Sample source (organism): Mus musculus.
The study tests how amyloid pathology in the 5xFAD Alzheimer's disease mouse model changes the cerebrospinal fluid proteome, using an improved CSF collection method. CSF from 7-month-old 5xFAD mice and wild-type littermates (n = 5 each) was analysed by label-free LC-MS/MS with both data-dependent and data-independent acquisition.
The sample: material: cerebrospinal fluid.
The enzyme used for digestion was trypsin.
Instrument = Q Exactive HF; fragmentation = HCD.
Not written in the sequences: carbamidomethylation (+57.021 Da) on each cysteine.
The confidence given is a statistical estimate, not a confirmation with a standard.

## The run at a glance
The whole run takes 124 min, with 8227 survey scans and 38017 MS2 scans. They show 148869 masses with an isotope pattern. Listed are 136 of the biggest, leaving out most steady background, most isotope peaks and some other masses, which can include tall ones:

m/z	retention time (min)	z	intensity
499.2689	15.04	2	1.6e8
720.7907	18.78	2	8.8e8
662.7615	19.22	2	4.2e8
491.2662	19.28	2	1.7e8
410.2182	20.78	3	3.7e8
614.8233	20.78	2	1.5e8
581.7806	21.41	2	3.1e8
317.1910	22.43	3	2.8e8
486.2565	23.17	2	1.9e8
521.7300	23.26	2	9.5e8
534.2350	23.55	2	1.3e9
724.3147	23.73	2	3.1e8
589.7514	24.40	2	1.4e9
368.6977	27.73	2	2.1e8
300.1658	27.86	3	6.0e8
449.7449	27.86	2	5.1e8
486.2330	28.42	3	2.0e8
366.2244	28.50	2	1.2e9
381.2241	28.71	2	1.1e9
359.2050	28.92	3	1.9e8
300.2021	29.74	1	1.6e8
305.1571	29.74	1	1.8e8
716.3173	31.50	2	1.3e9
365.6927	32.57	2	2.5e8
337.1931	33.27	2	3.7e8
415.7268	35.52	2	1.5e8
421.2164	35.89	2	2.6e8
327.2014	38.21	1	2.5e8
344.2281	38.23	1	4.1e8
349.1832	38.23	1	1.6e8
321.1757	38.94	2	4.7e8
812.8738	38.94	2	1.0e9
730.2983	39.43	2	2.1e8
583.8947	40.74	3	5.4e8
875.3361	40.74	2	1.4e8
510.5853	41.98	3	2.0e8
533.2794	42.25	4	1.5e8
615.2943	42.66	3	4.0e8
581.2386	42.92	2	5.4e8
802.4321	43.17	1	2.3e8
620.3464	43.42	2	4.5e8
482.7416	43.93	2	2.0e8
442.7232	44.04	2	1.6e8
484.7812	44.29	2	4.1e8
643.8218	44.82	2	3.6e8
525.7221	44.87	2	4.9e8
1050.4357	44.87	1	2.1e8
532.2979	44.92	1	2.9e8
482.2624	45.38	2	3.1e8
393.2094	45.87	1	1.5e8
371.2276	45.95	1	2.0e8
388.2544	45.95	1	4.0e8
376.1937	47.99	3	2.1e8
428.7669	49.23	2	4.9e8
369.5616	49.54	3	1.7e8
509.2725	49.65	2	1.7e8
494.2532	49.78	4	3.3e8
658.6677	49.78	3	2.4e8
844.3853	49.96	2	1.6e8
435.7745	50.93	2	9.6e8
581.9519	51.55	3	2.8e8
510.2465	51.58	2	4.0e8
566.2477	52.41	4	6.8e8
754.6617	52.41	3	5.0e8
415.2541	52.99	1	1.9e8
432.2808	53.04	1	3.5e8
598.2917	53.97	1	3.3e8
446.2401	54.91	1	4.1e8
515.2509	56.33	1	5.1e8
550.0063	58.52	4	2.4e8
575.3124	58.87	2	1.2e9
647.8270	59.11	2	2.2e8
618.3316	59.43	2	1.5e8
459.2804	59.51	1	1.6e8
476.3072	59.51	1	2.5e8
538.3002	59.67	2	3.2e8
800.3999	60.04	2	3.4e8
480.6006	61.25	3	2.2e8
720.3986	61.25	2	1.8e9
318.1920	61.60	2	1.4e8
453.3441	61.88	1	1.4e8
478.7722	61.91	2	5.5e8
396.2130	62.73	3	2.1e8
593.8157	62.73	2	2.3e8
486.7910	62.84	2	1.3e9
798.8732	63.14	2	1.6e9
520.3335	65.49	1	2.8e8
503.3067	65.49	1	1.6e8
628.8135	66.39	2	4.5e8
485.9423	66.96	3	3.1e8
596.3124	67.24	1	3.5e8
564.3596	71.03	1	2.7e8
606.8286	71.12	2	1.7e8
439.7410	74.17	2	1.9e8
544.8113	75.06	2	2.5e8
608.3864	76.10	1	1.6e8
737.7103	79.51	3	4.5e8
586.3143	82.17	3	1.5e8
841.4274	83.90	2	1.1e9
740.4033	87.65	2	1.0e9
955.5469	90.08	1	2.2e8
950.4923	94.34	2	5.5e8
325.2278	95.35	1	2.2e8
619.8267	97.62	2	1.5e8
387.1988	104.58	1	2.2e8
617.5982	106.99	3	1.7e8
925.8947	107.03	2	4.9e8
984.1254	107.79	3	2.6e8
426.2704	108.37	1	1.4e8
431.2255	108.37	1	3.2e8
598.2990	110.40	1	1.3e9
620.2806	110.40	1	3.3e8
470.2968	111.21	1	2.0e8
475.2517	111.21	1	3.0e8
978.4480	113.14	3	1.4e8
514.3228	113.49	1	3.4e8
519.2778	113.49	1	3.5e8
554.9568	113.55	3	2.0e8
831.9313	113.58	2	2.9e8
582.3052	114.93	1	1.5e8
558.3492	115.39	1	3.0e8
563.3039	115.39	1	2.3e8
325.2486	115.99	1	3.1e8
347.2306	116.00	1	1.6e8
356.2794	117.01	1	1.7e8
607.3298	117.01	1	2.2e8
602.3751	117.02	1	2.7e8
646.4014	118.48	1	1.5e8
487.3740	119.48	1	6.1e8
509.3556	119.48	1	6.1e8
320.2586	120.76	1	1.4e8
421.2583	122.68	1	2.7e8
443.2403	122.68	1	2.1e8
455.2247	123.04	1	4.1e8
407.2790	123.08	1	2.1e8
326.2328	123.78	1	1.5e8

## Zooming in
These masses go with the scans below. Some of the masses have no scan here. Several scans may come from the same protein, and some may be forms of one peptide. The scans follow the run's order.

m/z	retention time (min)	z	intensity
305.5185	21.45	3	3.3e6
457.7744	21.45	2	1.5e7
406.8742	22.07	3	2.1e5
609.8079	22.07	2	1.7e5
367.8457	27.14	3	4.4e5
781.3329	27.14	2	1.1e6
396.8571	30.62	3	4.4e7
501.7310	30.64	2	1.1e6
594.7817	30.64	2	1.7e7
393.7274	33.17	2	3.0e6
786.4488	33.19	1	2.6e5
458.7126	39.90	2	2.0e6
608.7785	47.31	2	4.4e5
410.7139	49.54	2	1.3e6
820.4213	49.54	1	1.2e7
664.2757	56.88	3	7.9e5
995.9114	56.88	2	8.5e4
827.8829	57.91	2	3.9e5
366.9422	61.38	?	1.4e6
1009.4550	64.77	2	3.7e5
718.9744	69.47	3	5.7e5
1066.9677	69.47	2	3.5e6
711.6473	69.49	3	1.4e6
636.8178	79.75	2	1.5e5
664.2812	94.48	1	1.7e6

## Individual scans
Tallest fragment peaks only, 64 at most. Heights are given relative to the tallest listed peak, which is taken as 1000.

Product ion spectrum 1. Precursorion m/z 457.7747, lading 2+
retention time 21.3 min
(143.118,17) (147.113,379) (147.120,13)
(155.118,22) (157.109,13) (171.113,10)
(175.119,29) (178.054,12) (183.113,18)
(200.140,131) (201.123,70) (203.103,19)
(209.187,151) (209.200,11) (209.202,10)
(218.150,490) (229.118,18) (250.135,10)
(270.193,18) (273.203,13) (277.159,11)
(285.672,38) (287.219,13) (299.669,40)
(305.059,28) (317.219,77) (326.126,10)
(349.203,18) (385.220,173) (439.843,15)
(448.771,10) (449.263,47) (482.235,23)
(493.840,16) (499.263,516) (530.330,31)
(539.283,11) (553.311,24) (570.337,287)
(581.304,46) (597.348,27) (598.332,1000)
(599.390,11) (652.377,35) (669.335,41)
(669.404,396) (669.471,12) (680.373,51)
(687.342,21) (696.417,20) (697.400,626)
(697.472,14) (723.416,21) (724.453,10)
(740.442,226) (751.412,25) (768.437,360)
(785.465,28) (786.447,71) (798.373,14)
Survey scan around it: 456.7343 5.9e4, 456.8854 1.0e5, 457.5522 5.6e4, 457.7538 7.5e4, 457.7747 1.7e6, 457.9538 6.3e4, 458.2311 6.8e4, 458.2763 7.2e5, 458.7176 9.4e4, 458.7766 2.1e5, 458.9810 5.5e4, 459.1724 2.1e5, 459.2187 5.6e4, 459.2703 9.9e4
Identified fragments:
147.11	y1+ +K
218.15	y2+ +A
317.22	y3+ +V
530.33	y5+ +NV
270.19	b2+ +RL
385.22	b3+ +D
499.26	b4+ +N
250.14	b4++
598.33	b5+ +V
299.67	b5++
697.40	b6+ +V
349.20	b6++
768.44	b7+ +A
200.14	y2-H2O+
201.12	y2-NH3+
482.24	b4-NH3+
581.30	b5-NH3+
680.37	b6-NH3+
751.41	b7-NH3+
570.34	a5+
669.40	a6+
740.44	a7+
448.77	p-H2O++
449.26	p-NH3++
143.12	internal-VA-CO
171.11	internal-VA
229.12	internal-LD
Best hit: RLDNVVAK
ID confidence: 0.99

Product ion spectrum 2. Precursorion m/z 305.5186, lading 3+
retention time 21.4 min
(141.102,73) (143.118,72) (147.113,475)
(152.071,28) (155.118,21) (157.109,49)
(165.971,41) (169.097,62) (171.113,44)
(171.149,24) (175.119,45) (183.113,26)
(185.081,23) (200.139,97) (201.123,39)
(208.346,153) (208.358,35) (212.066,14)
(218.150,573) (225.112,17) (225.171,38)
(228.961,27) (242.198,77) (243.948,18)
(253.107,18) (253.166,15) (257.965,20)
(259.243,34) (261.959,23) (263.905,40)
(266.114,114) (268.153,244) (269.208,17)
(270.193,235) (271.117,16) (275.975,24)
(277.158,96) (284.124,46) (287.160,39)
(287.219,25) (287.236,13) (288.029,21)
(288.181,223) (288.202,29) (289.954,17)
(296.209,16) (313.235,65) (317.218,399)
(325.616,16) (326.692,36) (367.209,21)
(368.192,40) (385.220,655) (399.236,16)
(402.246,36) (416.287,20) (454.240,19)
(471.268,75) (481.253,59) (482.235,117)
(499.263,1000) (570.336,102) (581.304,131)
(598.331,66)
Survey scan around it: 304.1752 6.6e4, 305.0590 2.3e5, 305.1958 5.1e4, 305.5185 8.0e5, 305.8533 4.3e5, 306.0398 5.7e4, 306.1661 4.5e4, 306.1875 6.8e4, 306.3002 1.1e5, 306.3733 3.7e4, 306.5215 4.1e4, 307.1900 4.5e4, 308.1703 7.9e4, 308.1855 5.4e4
Same neutral mass as scan 1, at another charge and at about the same time. The peaks in common include scan 1's b2+, b3+, b4+, b5+, y1+, y2+ and y3+.
Identified fragments:
147.11	y1+ +K
218.15	y2+ +A
317.22	y3+ +V
416.29	y4+ +V
270.19	b2+ +RL
385.22	b3+ +D
499.26	b4+ +N
598.33	b5+ +V
200.14	y2-H2O+
201.12	y2-NH3+
253.17	b2-NH3+
367.21	b3-H2O+
368.19	b3-NH3+
481.25	b4-H2O+
482.24	b4-NH3+
581.30	b5-NH3+
242.20	a2+
471.27	a4+
570.34	a5+
143.12	internal-VA-CO
171.11	internal-VA
Best hit: RLDNVVAK
ID confidence: 0.99

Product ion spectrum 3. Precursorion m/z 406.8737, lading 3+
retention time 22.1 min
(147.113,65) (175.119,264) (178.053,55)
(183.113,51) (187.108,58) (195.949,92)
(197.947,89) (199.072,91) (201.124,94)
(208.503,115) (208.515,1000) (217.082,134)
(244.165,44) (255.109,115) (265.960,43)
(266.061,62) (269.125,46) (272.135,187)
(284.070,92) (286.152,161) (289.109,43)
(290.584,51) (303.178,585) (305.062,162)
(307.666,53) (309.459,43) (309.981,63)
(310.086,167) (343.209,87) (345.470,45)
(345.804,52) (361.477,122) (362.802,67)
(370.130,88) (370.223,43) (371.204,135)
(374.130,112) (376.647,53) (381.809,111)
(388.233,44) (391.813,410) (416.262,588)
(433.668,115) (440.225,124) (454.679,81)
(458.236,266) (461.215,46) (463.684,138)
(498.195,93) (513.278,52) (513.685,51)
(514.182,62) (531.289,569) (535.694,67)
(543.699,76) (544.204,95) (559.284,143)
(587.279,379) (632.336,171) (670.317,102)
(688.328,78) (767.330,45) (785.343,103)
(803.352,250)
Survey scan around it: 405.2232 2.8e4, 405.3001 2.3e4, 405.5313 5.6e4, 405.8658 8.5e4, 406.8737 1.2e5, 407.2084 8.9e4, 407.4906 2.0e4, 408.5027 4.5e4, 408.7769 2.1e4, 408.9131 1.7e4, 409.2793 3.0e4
Identified fragments:
175.12	y1+ +R
303.18	y2+ +Q
416.26	y3+ +I
531.29	y4+ +D
632.34	y5+ +T
272.14	b2+ +DR
371.20	b3+ +V
458.24	b4+ +S
587.28	b5+ +E
688.33	b6+ +T
803.35	b7+ +D
286.15	y2-NH3+
513.28	y4-H2O+
307.67	y5-H2O++
255.11	b2-NH3+
440.23	b4-H2O+
670.32	b6-H2O+
785.34	b7-H2O+
343.21	a3+
559.28	a5+
187.11	internal-VS
199.07	internal-SE-H2O
217.08	internal-SE
Best hit: DRVSETDIQR
ID confidence: 0.99

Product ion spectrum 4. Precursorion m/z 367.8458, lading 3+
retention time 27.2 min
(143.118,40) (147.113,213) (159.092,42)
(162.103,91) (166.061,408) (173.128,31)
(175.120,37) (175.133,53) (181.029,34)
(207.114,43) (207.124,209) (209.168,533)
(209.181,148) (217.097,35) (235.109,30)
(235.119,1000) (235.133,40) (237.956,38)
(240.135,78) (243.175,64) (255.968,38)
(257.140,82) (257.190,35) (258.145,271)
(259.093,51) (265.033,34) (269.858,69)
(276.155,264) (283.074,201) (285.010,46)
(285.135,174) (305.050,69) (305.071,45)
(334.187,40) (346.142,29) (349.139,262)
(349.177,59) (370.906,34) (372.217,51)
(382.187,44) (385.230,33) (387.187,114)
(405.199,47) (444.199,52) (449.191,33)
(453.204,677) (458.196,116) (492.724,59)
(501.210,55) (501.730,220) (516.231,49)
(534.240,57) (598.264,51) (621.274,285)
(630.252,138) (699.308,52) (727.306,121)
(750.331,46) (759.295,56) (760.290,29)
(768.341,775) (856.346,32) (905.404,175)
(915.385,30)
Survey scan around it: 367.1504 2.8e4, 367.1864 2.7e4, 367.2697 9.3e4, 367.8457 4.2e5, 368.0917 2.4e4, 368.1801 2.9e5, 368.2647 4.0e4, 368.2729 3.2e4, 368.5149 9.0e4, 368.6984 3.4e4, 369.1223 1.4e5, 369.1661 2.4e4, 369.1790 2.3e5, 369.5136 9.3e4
Identified fragments:
147.11	y1+ +K
276.16	y2+ +E
405.20	y3+ +E
534.24	y4+ +E
621.27	y5+ +S
768.34	y6+ +F
905.40	y7+ +H
453.20	y7++
501.73	y8++ +P
334.19	b3+ +VPH
258.15	y2-H2O+
387.19	y3-H2O+
516.23	y4-H2O+
750.33	y6-H2O+
444.20	y7-H2O++
492.72	y8-H2O++
382.19	internal-PHF
501.21	internal-HFSE
598.26	internal-PHFSE
727.31	internal-PHFSEE
Best hit: VPHFSEEEK
ID confidence: 0.99

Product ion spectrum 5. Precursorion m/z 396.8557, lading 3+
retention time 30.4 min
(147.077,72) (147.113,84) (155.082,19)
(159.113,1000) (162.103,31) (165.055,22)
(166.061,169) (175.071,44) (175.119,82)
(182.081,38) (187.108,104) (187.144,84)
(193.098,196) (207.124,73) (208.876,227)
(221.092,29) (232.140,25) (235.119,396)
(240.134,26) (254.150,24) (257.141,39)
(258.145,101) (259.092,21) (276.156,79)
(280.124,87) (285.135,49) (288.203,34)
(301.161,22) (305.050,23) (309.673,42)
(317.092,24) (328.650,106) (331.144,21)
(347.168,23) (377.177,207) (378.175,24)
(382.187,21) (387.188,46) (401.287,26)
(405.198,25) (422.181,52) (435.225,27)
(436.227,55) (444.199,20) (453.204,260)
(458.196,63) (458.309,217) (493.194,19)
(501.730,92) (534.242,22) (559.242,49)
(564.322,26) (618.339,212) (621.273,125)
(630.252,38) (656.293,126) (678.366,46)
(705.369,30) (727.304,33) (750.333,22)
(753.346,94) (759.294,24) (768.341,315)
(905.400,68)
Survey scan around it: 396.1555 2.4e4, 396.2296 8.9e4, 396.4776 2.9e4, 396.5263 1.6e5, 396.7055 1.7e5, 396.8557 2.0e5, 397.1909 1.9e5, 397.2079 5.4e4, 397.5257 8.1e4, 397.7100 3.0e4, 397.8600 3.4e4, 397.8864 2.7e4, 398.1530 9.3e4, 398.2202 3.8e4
Against scan 4, this peptide measures about 87.03 Da heavier. Shared peaks include scan 4's y2+, y3+, y4+, y5+, y6+, y7+, y7++ and y8++.
Identified fragments:
147.11	y1+ +K
276.16	y2+ +E
405.20	y3+ +E
534.24	y4+ +E
621.27	y5+ +S
768.34	y6+ +F
905.40	y7+ +H
453.20	y7++
501.73	y8++ +P
187.11	b2+ +SV
258.15	y2-H2O+
387.19	y3-H2O+
750.33	y6-H2O+
444.20	y7-H2O++
159.11	a2+
207.12	internal-PH-CO
235.12	internal-PH
257.14	internal-HF-CO
259.09	internal-EE
285.14	internal-HF
382.19	internal-PHF
493.19	internal-FSEE
727.30	internal-PHFSEE
Best hit: SVPHFSEEEK
ID confidence: 0.99

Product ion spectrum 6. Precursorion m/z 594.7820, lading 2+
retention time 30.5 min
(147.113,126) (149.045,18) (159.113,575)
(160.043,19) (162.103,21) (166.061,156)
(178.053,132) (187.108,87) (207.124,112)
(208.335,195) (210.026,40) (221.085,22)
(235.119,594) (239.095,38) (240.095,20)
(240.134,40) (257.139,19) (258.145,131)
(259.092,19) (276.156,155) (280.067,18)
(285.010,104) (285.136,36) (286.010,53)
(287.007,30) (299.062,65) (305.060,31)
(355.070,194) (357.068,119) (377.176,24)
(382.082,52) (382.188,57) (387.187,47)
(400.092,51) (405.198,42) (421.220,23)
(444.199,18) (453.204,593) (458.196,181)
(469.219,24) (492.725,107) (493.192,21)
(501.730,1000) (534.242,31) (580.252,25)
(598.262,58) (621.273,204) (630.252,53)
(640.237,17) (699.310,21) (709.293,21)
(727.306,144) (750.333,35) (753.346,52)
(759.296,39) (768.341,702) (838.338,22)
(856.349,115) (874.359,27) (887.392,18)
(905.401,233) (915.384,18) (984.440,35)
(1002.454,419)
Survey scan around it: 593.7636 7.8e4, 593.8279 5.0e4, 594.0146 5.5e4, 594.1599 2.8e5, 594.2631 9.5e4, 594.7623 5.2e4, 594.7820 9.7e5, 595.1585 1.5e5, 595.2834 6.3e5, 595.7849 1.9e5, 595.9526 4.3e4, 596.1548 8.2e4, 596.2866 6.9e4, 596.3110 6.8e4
The same neutral mass as scan 5, at another charge and at about the same time. Recurring here: scan 5's y2+, y3+, y4+, y5+, y6+, y7+, y7++ and y8++.
Identified fragments:
147.11	y1+ +K
276.16	y2+ +E
405.20	y3+ +E
534.24	y4+ +E
621.27	y5+ +S
768.34	y6+ +F
905.40	y7+ +H
453.20	y7++
1002.45	y8+ +P
501.73	y8++
187.11	b2+ +SV
421.22	b4+ +PH
258.15	y2-H2O+
387.19	y3-H2O+
750.33	y6-H2O+
887.39	y7-H2O+
444.20	y7-H2O++
984.44	y8-H2O+
492.73	y8-H2O++
159.11	a2+
207.12	internal-PH-CO
235.12	internal-PH
257.14	internal-HF-CO
259.09	internal-EE
285.14	internal-HF
382.19	internal-PHF
469.22	internal-PHFS
493.19	internal-FSEE
598.26	internal-PHFSE
727.31	internal-PHFSEE
Best hit: SVPHFSEEEK
ID confidence: 0.99

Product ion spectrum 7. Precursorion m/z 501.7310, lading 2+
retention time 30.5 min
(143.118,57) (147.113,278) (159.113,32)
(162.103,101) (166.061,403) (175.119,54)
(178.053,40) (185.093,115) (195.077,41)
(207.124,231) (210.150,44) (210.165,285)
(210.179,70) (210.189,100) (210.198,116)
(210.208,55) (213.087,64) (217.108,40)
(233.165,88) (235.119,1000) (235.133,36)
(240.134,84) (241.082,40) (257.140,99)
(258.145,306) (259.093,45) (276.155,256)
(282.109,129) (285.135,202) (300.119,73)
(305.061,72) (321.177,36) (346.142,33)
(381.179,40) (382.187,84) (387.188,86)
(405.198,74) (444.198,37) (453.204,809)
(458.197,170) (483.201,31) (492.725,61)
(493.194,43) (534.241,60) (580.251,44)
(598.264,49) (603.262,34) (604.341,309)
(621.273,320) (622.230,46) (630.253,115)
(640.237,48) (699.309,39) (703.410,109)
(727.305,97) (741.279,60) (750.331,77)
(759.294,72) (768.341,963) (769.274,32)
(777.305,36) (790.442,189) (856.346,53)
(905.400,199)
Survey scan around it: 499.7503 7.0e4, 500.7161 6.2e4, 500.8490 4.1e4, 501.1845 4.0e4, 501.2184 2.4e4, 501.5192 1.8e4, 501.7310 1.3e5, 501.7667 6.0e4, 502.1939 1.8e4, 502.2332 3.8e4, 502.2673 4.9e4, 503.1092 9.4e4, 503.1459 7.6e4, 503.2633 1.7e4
Compared with scan 4, the neutral mass is about 99.07 Da lighter. The peaks in common include that scan's y1+, y2+, y3+, y4+, y5+, y6+, y7+ and y7++. Moved by the same mass: scan 4's b3+ to 235.12 (b2+ here).
Identified fragments:
147.11	y1+ +K
276.16	y2+ +E
405.20	y3+ +E
534.24	y4+ +E
621.27	y5+ +S
768.34	y6+ +F
905.40	y7+ +H
453.20	y7++
235.12	b2+ +PH
382.19	b3+ +F
598.26	b5+ +SE
727.31	b6+ +E
856.35	b7+ +E
258.15	y2-H2O+
387.19	y3-H2O+
603.26	y5-H2O+
750.33	y6-H2O+
444.20	y7-H2O++
217.11	b2-H2O+
580.25	b5-H2O+
207.12	a2+
699.31	a6+
492.73	p-H2O++
241.08	internal-EE-H2O
257.14	internal-HF-CO
259.09	internal-EE
285.14	internal-HF
493.19	internal-FSEE
Best hit: PHFSEEEK
ID confidence: 0.99

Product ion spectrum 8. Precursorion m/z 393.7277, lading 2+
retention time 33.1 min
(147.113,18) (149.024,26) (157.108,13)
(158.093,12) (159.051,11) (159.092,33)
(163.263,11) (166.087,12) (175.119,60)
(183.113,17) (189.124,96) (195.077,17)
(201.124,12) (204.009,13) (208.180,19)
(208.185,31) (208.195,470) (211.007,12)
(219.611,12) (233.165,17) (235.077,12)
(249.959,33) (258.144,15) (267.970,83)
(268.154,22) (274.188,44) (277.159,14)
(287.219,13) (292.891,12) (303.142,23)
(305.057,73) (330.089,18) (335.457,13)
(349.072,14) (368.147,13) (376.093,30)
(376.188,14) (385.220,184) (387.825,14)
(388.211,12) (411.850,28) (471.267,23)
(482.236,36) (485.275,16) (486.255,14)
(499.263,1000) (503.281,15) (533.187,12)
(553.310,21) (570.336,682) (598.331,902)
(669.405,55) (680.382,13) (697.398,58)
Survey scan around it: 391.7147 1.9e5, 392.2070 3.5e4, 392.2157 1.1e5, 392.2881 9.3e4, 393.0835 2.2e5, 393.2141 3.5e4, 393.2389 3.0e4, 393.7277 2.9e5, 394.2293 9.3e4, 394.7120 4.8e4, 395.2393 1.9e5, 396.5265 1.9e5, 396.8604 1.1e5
Relative to scan 2, the neutral mass is about 128.09 Da lighter. Recurring here: scan 2's b3+, b4+ and b5+. Moved by the same mass: scan 2's y3+ to 189.12 (y2+ here).
Identified fragments:
189.12	y2+ +VA
385.22	b3+ +RLD
499.26	b4+ +N
598.33	b5+ +V
697.40	b6+ +V
482.24	b4-NH3+
471.27	a4+
570.34	a5+
669.41	a6+
Best hit: RLDNVVA
ID confidence: 0.90

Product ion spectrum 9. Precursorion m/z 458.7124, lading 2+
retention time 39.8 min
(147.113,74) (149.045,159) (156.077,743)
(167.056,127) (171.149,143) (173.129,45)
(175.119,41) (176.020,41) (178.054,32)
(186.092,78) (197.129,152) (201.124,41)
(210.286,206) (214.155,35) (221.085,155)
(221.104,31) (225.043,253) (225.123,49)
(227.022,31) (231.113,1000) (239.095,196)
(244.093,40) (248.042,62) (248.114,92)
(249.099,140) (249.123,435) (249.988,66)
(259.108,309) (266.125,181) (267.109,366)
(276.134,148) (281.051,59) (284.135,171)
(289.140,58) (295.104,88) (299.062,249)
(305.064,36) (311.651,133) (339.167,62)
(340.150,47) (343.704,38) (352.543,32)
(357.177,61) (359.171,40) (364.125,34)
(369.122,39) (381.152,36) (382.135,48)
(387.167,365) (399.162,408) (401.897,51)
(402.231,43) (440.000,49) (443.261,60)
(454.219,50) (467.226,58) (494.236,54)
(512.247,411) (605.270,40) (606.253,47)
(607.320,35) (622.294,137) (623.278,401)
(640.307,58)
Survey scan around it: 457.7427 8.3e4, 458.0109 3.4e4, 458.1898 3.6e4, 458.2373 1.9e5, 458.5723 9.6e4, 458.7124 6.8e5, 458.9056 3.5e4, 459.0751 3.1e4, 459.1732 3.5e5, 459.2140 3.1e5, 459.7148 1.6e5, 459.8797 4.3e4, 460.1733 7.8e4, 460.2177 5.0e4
Identified fragments:
156.08	y1+ +H
284.14	y2+ +Q
399.16	y3+ +D
512.25	y4+ +L
640.31	y5+ +Q
266.13	y2-H2O+
267.11	y2-NH3+
381.15	y3-H2O+
382.14	y3-NH3+
494.24	y4-H2O+
248.11	y4-NH3++
622.29	y5-H2O+
623.28	y5-NH3+
311.65	y5-H2O++
259.11	b2-H2O+
387.17	b3-H2O+
249.12	a2+
244.09	internal-DQ
276.13	internal-FQ
357.18	internal-QLD
Best hit: EFQLDQH
ID confidence: 0.99

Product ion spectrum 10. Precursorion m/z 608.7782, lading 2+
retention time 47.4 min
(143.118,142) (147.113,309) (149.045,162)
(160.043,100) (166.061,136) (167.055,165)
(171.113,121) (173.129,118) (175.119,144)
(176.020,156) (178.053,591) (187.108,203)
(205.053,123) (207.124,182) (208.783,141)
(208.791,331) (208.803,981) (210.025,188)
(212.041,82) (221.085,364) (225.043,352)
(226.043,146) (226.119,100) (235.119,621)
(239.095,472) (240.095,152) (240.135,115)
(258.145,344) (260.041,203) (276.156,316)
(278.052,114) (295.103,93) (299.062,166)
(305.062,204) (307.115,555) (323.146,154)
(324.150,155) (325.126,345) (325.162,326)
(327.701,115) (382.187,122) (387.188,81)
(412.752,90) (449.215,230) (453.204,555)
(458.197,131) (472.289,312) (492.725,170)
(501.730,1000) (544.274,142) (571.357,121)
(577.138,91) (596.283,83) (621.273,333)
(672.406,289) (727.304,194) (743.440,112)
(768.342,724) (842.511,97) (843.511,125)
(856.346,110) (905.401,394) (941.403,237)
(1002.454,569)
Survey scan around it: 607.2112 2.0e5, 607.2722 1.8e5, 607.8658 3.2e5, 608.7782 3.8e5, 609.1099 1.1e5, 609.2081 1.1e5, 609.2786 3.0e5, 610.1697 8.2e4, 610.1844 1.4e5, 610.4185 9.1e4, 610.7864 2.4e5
Compared with scan 6, the neutral mass is about 27.99 Da heavier. Recurring here: scan 6's y1+, y2+, y5+, y6+, y7+, y7++, y8+ and y8++. Moved by the same mass: scan 6's b4+ to 449.22.
Identified fragments:
147.11	y1+ +K
276.16	y2+ +E
621.27	y5+ +SEE
768.34	y6+ +F
905.40	y7+ +H
453.20	y7++
1002.45	y8+ +P
501.73	y8++
449.22	b4+
596.28	b5+ +F
941.40	b8+ +SEE
258.15	y2-H2O+
387.19	y3-H2O+
492.73	y8-H2O++
187.11	a2+
382.19	internal-PHF
727.30	internal-PHFSEE
Best hit: (fo)-SVPHFSEEEK
ID confidence: 0.75
Other contenders: S(fo)VPHFSEEEK (confidence 0.15)
The peaks do not settle the modification site.

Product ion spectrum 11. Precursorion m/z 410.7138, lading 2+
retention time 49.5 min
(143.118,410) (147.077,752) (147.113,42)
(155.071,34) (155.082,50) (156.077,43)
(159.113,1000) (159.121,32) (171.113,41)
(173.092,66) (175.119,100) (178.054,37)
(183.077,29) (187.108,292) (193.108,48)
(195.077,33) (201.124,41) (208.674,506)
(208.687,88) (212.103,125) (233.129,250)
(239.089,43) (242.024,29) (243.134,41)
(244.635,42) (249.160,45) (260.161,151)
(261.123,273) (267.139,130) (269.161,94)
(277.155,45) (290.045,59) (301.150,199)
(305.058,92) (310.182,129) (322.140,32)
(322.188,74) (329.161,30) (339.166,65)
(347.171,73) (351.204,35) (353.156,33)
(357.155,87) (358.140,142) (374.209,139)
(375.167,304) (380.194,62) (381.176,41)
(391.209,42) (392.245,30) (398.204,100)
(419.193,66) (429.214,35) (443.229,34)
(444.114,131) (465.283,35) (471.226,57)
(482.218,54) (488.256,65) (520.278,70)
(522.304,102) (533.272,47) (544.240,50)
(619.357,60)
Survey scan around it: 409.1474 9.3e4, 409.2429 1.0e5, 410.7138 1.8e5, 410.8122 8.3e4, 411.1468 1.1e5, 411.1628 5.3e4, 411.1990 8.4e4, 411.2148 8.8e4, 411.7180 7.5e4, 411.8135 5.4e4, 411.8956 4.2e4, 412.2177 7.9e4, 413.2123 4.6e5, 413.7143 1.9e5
Identified fragments:
147.08	y1+ +Q
260.16	y2+ +L
520.28	y4+ +PY
187.11	b2+ +SV
301.15	b3+ +N
398.20	b4+ +P
243.13	y2-NH3+
380.19	b4-H2O+
381.18	b4-NH3+
544.24	b5-NH3+
159.11	a2+
374.21	internal-PYL
375.17	internal-NPY
Best hit: SVNPYLQ
ID confidence: 0.95

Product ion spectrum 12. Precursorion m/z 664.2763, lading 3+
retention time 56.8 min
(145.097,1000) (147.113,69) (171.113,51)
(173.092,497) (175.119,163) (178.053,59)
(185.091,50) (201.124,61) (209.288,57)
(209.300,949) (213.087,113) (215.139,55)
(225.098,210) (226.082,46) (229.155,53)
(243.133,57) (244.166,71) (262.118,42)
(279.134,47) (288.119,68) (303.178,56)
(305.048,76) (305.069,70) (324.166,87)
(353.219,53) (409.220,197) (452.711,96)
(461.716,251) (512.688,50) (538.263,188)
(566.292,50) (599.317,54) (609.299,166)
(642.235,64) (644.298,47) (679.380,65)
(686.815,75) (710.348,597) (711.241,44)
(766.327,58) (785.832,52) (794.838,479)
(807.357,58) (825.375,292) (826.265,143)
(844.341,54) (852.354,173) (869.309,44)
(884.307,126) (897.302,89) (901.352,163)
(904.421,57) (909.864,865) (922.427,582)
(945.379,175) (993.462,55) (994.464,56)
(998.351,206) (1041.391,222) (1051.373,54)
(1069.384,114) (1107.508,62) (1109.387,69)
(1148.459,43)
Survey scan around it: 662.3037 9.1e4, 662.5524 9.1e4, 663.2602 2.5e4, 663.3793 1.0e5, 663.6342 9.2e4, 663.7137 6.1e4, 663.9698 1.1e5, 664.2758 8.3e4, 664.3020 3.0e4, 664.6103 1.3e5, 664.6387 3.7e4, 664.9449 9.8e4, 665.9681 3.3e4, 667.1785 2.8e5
Identified fragments:
175.12	y1+ +R
409.22	y3+ +FS
538.26	y4+ +E
609.30	y5+ +A
710.35	y6+ +T
825.38	y7+ +D
922.43	y8+ +P
461.72	y8++
993.46	y9+ +A
1107.51	y10+ +N
766.33	y13++ +CLE(na)
794.84	y14++ +G
852.35	y15++ +D
909.86	y16++ +D
945.38	y17++ +A
173.09	b2+ +TA
288.12	b3+ +D
884.31	b8+
998.35	b9+ +N
1069.38	b10+ +A
807.36	y7-H2O+
904.42	y8-H2O+
452.71	y8-H2O++
785.83	y14-H2O++
901.35	y16-NH3++
1051.37	b10-H2O+
145.10	a2+
1041.39	a10+
185.09	internal-PD-CO
213.09	internal-PD
994.46	y9+ iso1
Best hit: TADDGCLENAPDTAEFSR plus a sodium ion in place of a proton (+21.982 Da), site not determined
ID confidence: 0.90

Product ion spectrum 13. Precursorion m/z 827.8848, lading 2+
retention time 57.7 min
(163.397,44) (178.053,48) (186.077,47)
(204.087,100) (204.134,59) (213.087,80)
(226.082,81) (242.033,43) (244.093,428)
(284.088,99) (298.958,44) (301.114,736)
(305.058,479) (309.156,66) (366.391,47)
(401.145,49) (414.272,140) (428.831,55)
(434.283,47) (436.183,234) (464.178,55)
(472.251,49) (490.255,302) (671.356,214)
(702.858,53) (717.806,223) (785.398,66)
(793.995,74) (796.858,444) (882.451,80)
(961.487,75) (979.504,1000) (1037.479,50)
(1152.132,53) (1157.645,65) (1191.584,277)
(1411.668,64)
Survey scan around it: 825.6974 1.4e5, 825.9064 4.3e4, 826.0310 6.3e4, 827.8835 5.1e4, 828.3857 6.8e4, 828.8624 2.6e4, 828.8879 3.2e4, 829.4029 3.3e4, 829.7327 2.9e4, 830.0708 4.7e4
Identified fragments:
204.13	y2+ +GK
414.27	y4+ +PL
671.36	y6+ +PC
785.40	y7+ +N
882.45	y8+ +P
979.50	y9+ +P
490.26	y9++
1191.58	y11+ +PD
1411.67	y13+ +GY
244.09	b2+ +DQ
301.11	b3+ +G
464.18	b4+ +Y
226.08	b2-H2O+
284.09	b3-NH3+
436.18	a4+
213.09	internal-PD
309.16	internal-PPN
Best hit: DQGYPDPPNPCPLGK
ID confidence: 0.99

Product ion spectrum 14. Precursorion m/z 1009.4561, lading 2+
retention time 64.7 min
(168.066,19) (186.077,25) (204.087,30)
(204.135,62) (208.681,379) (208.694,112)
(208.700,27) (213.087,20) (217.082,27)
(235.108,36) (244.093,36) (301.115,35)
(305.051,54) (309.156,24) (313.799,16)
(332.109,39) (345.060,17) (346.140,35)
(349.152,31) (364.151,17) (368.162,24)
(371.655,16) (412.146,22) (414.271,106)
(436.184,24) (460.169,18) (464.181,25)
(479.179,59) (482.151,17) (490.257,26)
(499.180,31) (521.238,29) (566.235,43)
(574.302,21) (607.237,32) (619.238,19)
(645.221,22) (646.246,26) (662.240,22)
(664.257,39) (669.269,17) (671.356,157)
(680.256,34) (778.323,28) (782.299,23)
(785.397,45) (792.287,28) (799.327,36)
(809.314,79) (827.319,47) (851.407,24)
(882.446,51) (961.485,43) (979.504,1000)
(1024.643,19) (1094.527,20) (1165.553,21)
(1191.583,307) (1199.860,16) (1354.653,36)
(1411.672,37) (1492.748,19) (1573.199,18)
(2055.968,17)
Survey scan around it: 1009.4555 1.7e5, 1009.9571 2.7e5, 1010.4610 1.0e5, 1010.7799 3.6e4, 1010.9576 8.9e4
Against scan 13, the neutral mass is about 363.14 Da heavier. The peaks in common include scan 13's y4+, y6+, y7+, y8+, y9+, y9++, y11+ and y13+. Shifted by that mass: scan 13's b2+ to 607.24 (b5+ here), b3+ to 664.26 (b6+ here), b4+ to 827.32 (b7+ here).
Identified fragments:
204.14	y2+ +GK
414.27	y4+ +PL
574.30	y5+ +C
671.36	y6+ +P
785.40	y7+ +N
882.45	y8+ +P
979.50	y9+ +P
490.26	y9++
1094.53	y10+ +D
1191.58	y11+ +P
1354.65	y12+ +Y
1411.67	y13+ +G
235.11	b2+ +FS
364.15	b3+ +E
479.18	b4+ +D
607.24	b5+ +Q
664.26	b6+ +G
827.32	b7+ +Y
346.14	b3-H2O+
646.25	b6-H2O+
809.31	b7-H2O+
799.33	a7+
213.09	internal-PD
217.08	internal-SE
244.09	internal-DQ
301.12	internal-DQG
309.16	internal-PPN
332.11	internal-SED
349.15	internal-QGY
460.17	internal-SEDQ
464.18	internal-DQGY
521.24	internal-PDPPN
Best hit: FSEDQGYPDPPNPCPLGK
ID confidence: 0.99

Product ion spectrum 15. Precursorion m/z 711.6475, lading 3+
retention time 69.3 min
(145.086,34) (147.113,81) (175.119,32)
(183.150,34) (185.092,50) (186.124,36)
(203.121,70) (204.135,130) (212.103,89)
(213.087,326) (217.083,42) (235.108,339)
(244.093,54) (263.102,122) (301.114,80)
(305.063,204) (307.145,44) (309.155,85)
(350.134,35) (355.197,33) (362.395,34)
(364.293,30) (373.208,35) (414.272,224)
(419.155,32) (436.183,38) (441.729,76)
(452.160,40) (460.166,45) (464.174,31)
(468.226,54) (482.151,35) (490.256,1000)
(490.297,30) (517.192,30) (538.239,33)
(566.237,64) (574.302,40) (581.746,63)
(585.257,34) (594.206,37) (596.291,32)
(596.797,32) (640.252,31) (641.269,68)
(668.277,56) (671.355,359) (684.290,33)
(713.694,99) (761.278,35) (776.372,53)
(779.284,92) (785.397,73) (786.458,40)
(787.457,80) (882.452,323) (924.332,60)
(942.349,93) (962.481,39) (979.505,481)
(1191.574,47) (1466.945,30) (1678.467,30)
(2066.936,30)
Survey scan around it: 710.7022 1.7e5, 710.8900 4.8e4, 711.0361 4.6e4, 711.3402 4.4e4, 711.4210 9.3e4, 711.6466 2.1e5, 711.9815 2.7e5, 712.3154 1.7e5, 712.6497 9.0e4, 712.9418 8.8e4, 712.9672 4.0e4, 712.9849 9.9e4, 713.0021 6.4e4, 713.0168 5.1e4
Compared with scan 14, this peptide measures about 115.02 Da heavier. Recurring here: scan 14's y4+, y5+, y6+, y7+, y8+, y9+, y9++ and y11+. Shifted by that mass: that scan's b2+ to 350.13 (b3+ here), b4+ to 594.21 (b5+ here), b6+ to 779.28 (b7+ here), b7+ to 942.35 (b8+ here).
Identified fragments:
147.11	y1+ +K
204.14	y2+ +G
414.27	y4+ +PL
574.30	y5+ +C
671.36	y6+ +P
785.40	y7+ +N
882.45	y8+ +P
441.73	y8++
979.51	y9+ +P
490.26	y9++
1191.57	y11+ +PD
596.29	y11++
263.10	b2+ +DF
350.13	b3+ +S
594.21	b5+ +ED
779.28	b7+ +QG
942.35	b8+ +Y
186.12	y2-H2O+
962.48	y9-NH3+
761.28	b7-H2O+
924.33	b8-H2O+
235.11	a2+
185.09	internal-PD-CO
212.10	internal-PN
213.09	internal-PD
217.08	internal-SE
244.09	internal-DQ
301.11	internal-DQG
309.16	internal-PPN
460.17	internal-SEDQ
464.17	internal-DQGY
468.23	internal-PCPL
566.24	internal-PPNPC
596.80	y11++ iso1
Best hit: DFSEDQGYPDPPNPCPLGK
ID confidence: 0.99

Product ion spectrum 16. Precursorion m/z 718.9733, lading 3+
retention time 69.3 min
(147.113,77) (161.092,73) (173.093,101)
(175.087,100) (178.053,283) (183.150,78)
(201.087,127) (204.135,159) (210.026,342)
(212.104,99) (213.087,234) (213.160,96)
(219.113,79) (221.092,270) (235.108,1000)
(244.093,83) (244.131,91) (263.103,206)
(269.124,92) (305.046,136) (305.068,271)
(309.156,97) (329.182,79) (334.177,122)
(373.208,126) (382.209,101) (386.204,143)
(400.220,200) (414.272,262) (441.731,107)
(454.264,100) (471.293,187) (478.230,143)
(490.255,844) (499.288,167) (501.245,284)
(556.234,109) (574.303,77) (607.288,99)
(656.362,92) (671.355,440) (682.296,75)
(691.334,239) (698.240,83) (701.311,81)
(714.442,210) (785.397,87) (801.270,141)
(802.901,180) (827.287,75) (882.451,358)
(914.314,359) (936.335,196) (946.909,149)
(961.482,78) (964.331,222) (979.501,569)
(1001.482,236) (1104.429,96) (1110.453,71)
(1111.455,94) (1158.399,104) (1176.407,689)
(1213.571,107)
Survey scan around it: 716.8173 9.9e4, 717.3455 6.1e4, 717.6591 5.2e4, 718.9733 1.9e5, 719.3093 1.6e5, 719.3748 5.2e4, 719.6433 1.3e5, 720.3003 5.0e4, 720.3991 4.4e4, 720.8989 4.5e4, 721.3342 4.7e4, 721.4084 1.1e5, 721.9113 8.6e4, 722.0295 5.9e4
Against scan 15, this peptide measures about 21.98 Da heavier. Shared peaks include scan 15's y4+, y5+, y6+, y7+, y8+, y8++, y9+ and y9++. Shifted by that mass, divided by the ion's charge: that scan's y11+ to 1213.57, y11++ to 607.29.
Identified fragments:
147.11	y1+ +K
204.14	y2+ +G
414.27	y4+ +PL
574.30	y5+ +C
671.36	y6+ +P
785.40	y7+ +N
882.45	y8+ +P
441.73	y8++
979.50	y9+ +P
490.26	y9++
1213.57	y11+ +PD(na)
607.29	y11++
946.91	y17++
263.10	b2+ +DF
1176.41	b10+
1158.40	b10-H2O+
235.11	a2+
212.10	internal-PN
221.09	internal-GY
244.09	internal-DQ
309.16	internal-PPN
Best hit: DFSEDQGYPDPPNPCPLGK, carrying a sodium ion in place of a proton (+21.982 Da) at an undetermined site
ID confidence: 0.90

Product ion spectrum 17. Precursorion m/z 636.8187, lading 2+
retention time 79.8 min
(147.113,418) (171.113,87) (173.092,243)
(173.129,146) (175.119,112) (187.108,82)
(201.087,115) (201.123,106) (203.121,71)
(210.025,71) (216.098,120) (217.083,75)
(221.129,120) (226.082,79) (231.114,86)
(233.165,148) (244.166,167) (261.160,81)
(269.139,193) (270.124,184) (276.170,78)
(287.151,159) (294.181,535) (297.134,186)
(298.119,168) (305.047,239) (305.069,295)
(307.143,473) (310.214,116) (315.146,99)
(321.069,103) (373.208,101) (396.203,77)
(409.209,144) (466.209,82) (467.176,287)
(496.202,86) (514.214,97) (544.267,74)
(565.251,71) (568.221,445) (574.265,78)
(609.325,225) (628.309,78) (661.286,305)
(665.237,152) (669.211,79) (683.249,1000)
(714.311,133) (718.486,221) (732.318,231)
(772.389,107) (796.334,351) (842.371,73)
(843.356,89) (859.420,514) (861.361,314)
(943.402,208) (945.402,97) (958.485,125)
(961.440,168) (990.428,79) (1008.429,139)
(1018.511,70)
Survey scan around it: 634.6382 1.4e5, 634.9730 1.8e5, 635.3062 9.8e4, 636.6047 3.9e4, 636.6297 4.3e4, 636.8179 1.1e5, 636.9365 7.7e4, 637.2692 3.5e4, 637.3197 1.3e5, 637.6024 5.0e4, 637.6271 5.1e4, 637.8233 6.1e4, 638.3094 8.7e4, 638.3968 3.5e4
Identified fragments:
147.11	y1+ +K
294.18	y2+ +F
409.21	y3+ +D
609.33	y5+ +TV
772.39	y6+ +Y
859.42	y7+ +S
958.49	y8+ +V
315.15	b2+ +QW
276.17	y2-H2O+
297.13	b2-H2O+
298.12	b2-NH3+
396.20	b3-H2O+
961.44	b8-H2O+
287.15	a2+
628.31	p-NH3++
Best hit: QWVSYTVDFK
ID confidence: 0.99

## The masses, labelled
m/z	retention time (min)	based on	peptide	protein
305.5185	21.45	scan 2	RLDNVVAK	Scg5
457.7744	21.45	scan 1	RLDNVVAK	Scg5
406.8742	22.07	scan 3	DRVSETDIQR	Scg5
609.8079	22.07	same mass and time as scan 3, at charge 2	DRVSETDIQR	Scg5
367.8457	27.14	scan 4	VPHFSEEEK	Scg5
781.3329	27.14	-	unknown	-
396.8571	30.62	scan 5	SVPHFSEEEK	Scg5
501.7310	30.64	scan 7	PHFSEEEK	Scg5
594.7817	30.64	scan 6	SVPHFSEEEK	Scg5
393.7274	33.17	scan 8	RLDNVVA	Scg5
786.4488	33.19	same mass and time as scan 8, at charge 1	RLDNVVA	Scg5
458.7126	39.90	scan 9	EFQLDQH	Scg5
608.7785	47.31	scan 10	(fo)-SVPHFSEEEK (site uncertain)	Scg5
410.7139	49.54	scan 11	SVNPYLQ	Scg5
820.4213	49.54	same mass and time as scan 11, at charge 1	SVNPYLQ	Scg5
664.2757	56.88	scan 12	TADDGCLENAPDTAEFSR, carrying a sodium ion in place of a proton (+21.982 Da) at an undetermined site	Scg5
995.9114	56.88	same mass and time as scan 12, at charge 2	TADDGCLENAPDTAEFSR with a sodium ion in place of a proton (+21.982 Da) (unlocalised)	Scg5
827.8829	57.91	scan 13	DQGYPDPPNPCPLGK	Scg5
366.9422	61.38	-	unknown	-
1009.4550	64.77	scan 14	FSEDQGYPDPPNPCPLGK	Scg5
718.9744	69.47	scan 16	DFSEDQGYPDPPNPCPLGK with a sodium ion in place of a proton (+21.982 Da) (unlocalised)	Scg5
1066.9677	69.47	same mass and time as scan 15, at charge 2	DFSEDQGYPDPPNPCPLGK	Scg5
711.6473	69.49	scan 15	DFSEDQGYPDPPNPCPLGK	Scg5
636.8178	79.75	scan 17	QWVSYTVDFK	Sort1
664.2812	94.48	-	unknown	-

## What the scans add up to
- Scans 1, 2, 3, 4, 5, 6, 7, 8, 9, 10, 11, 12, 13, 14, 15 and 16: 12 peptides of Neuroendocrine protein 7B2 (Scg5, P12961). These scans cover residues 33-42, 106-149, 182-188, 191-198 and 200-209 of its 212 residues.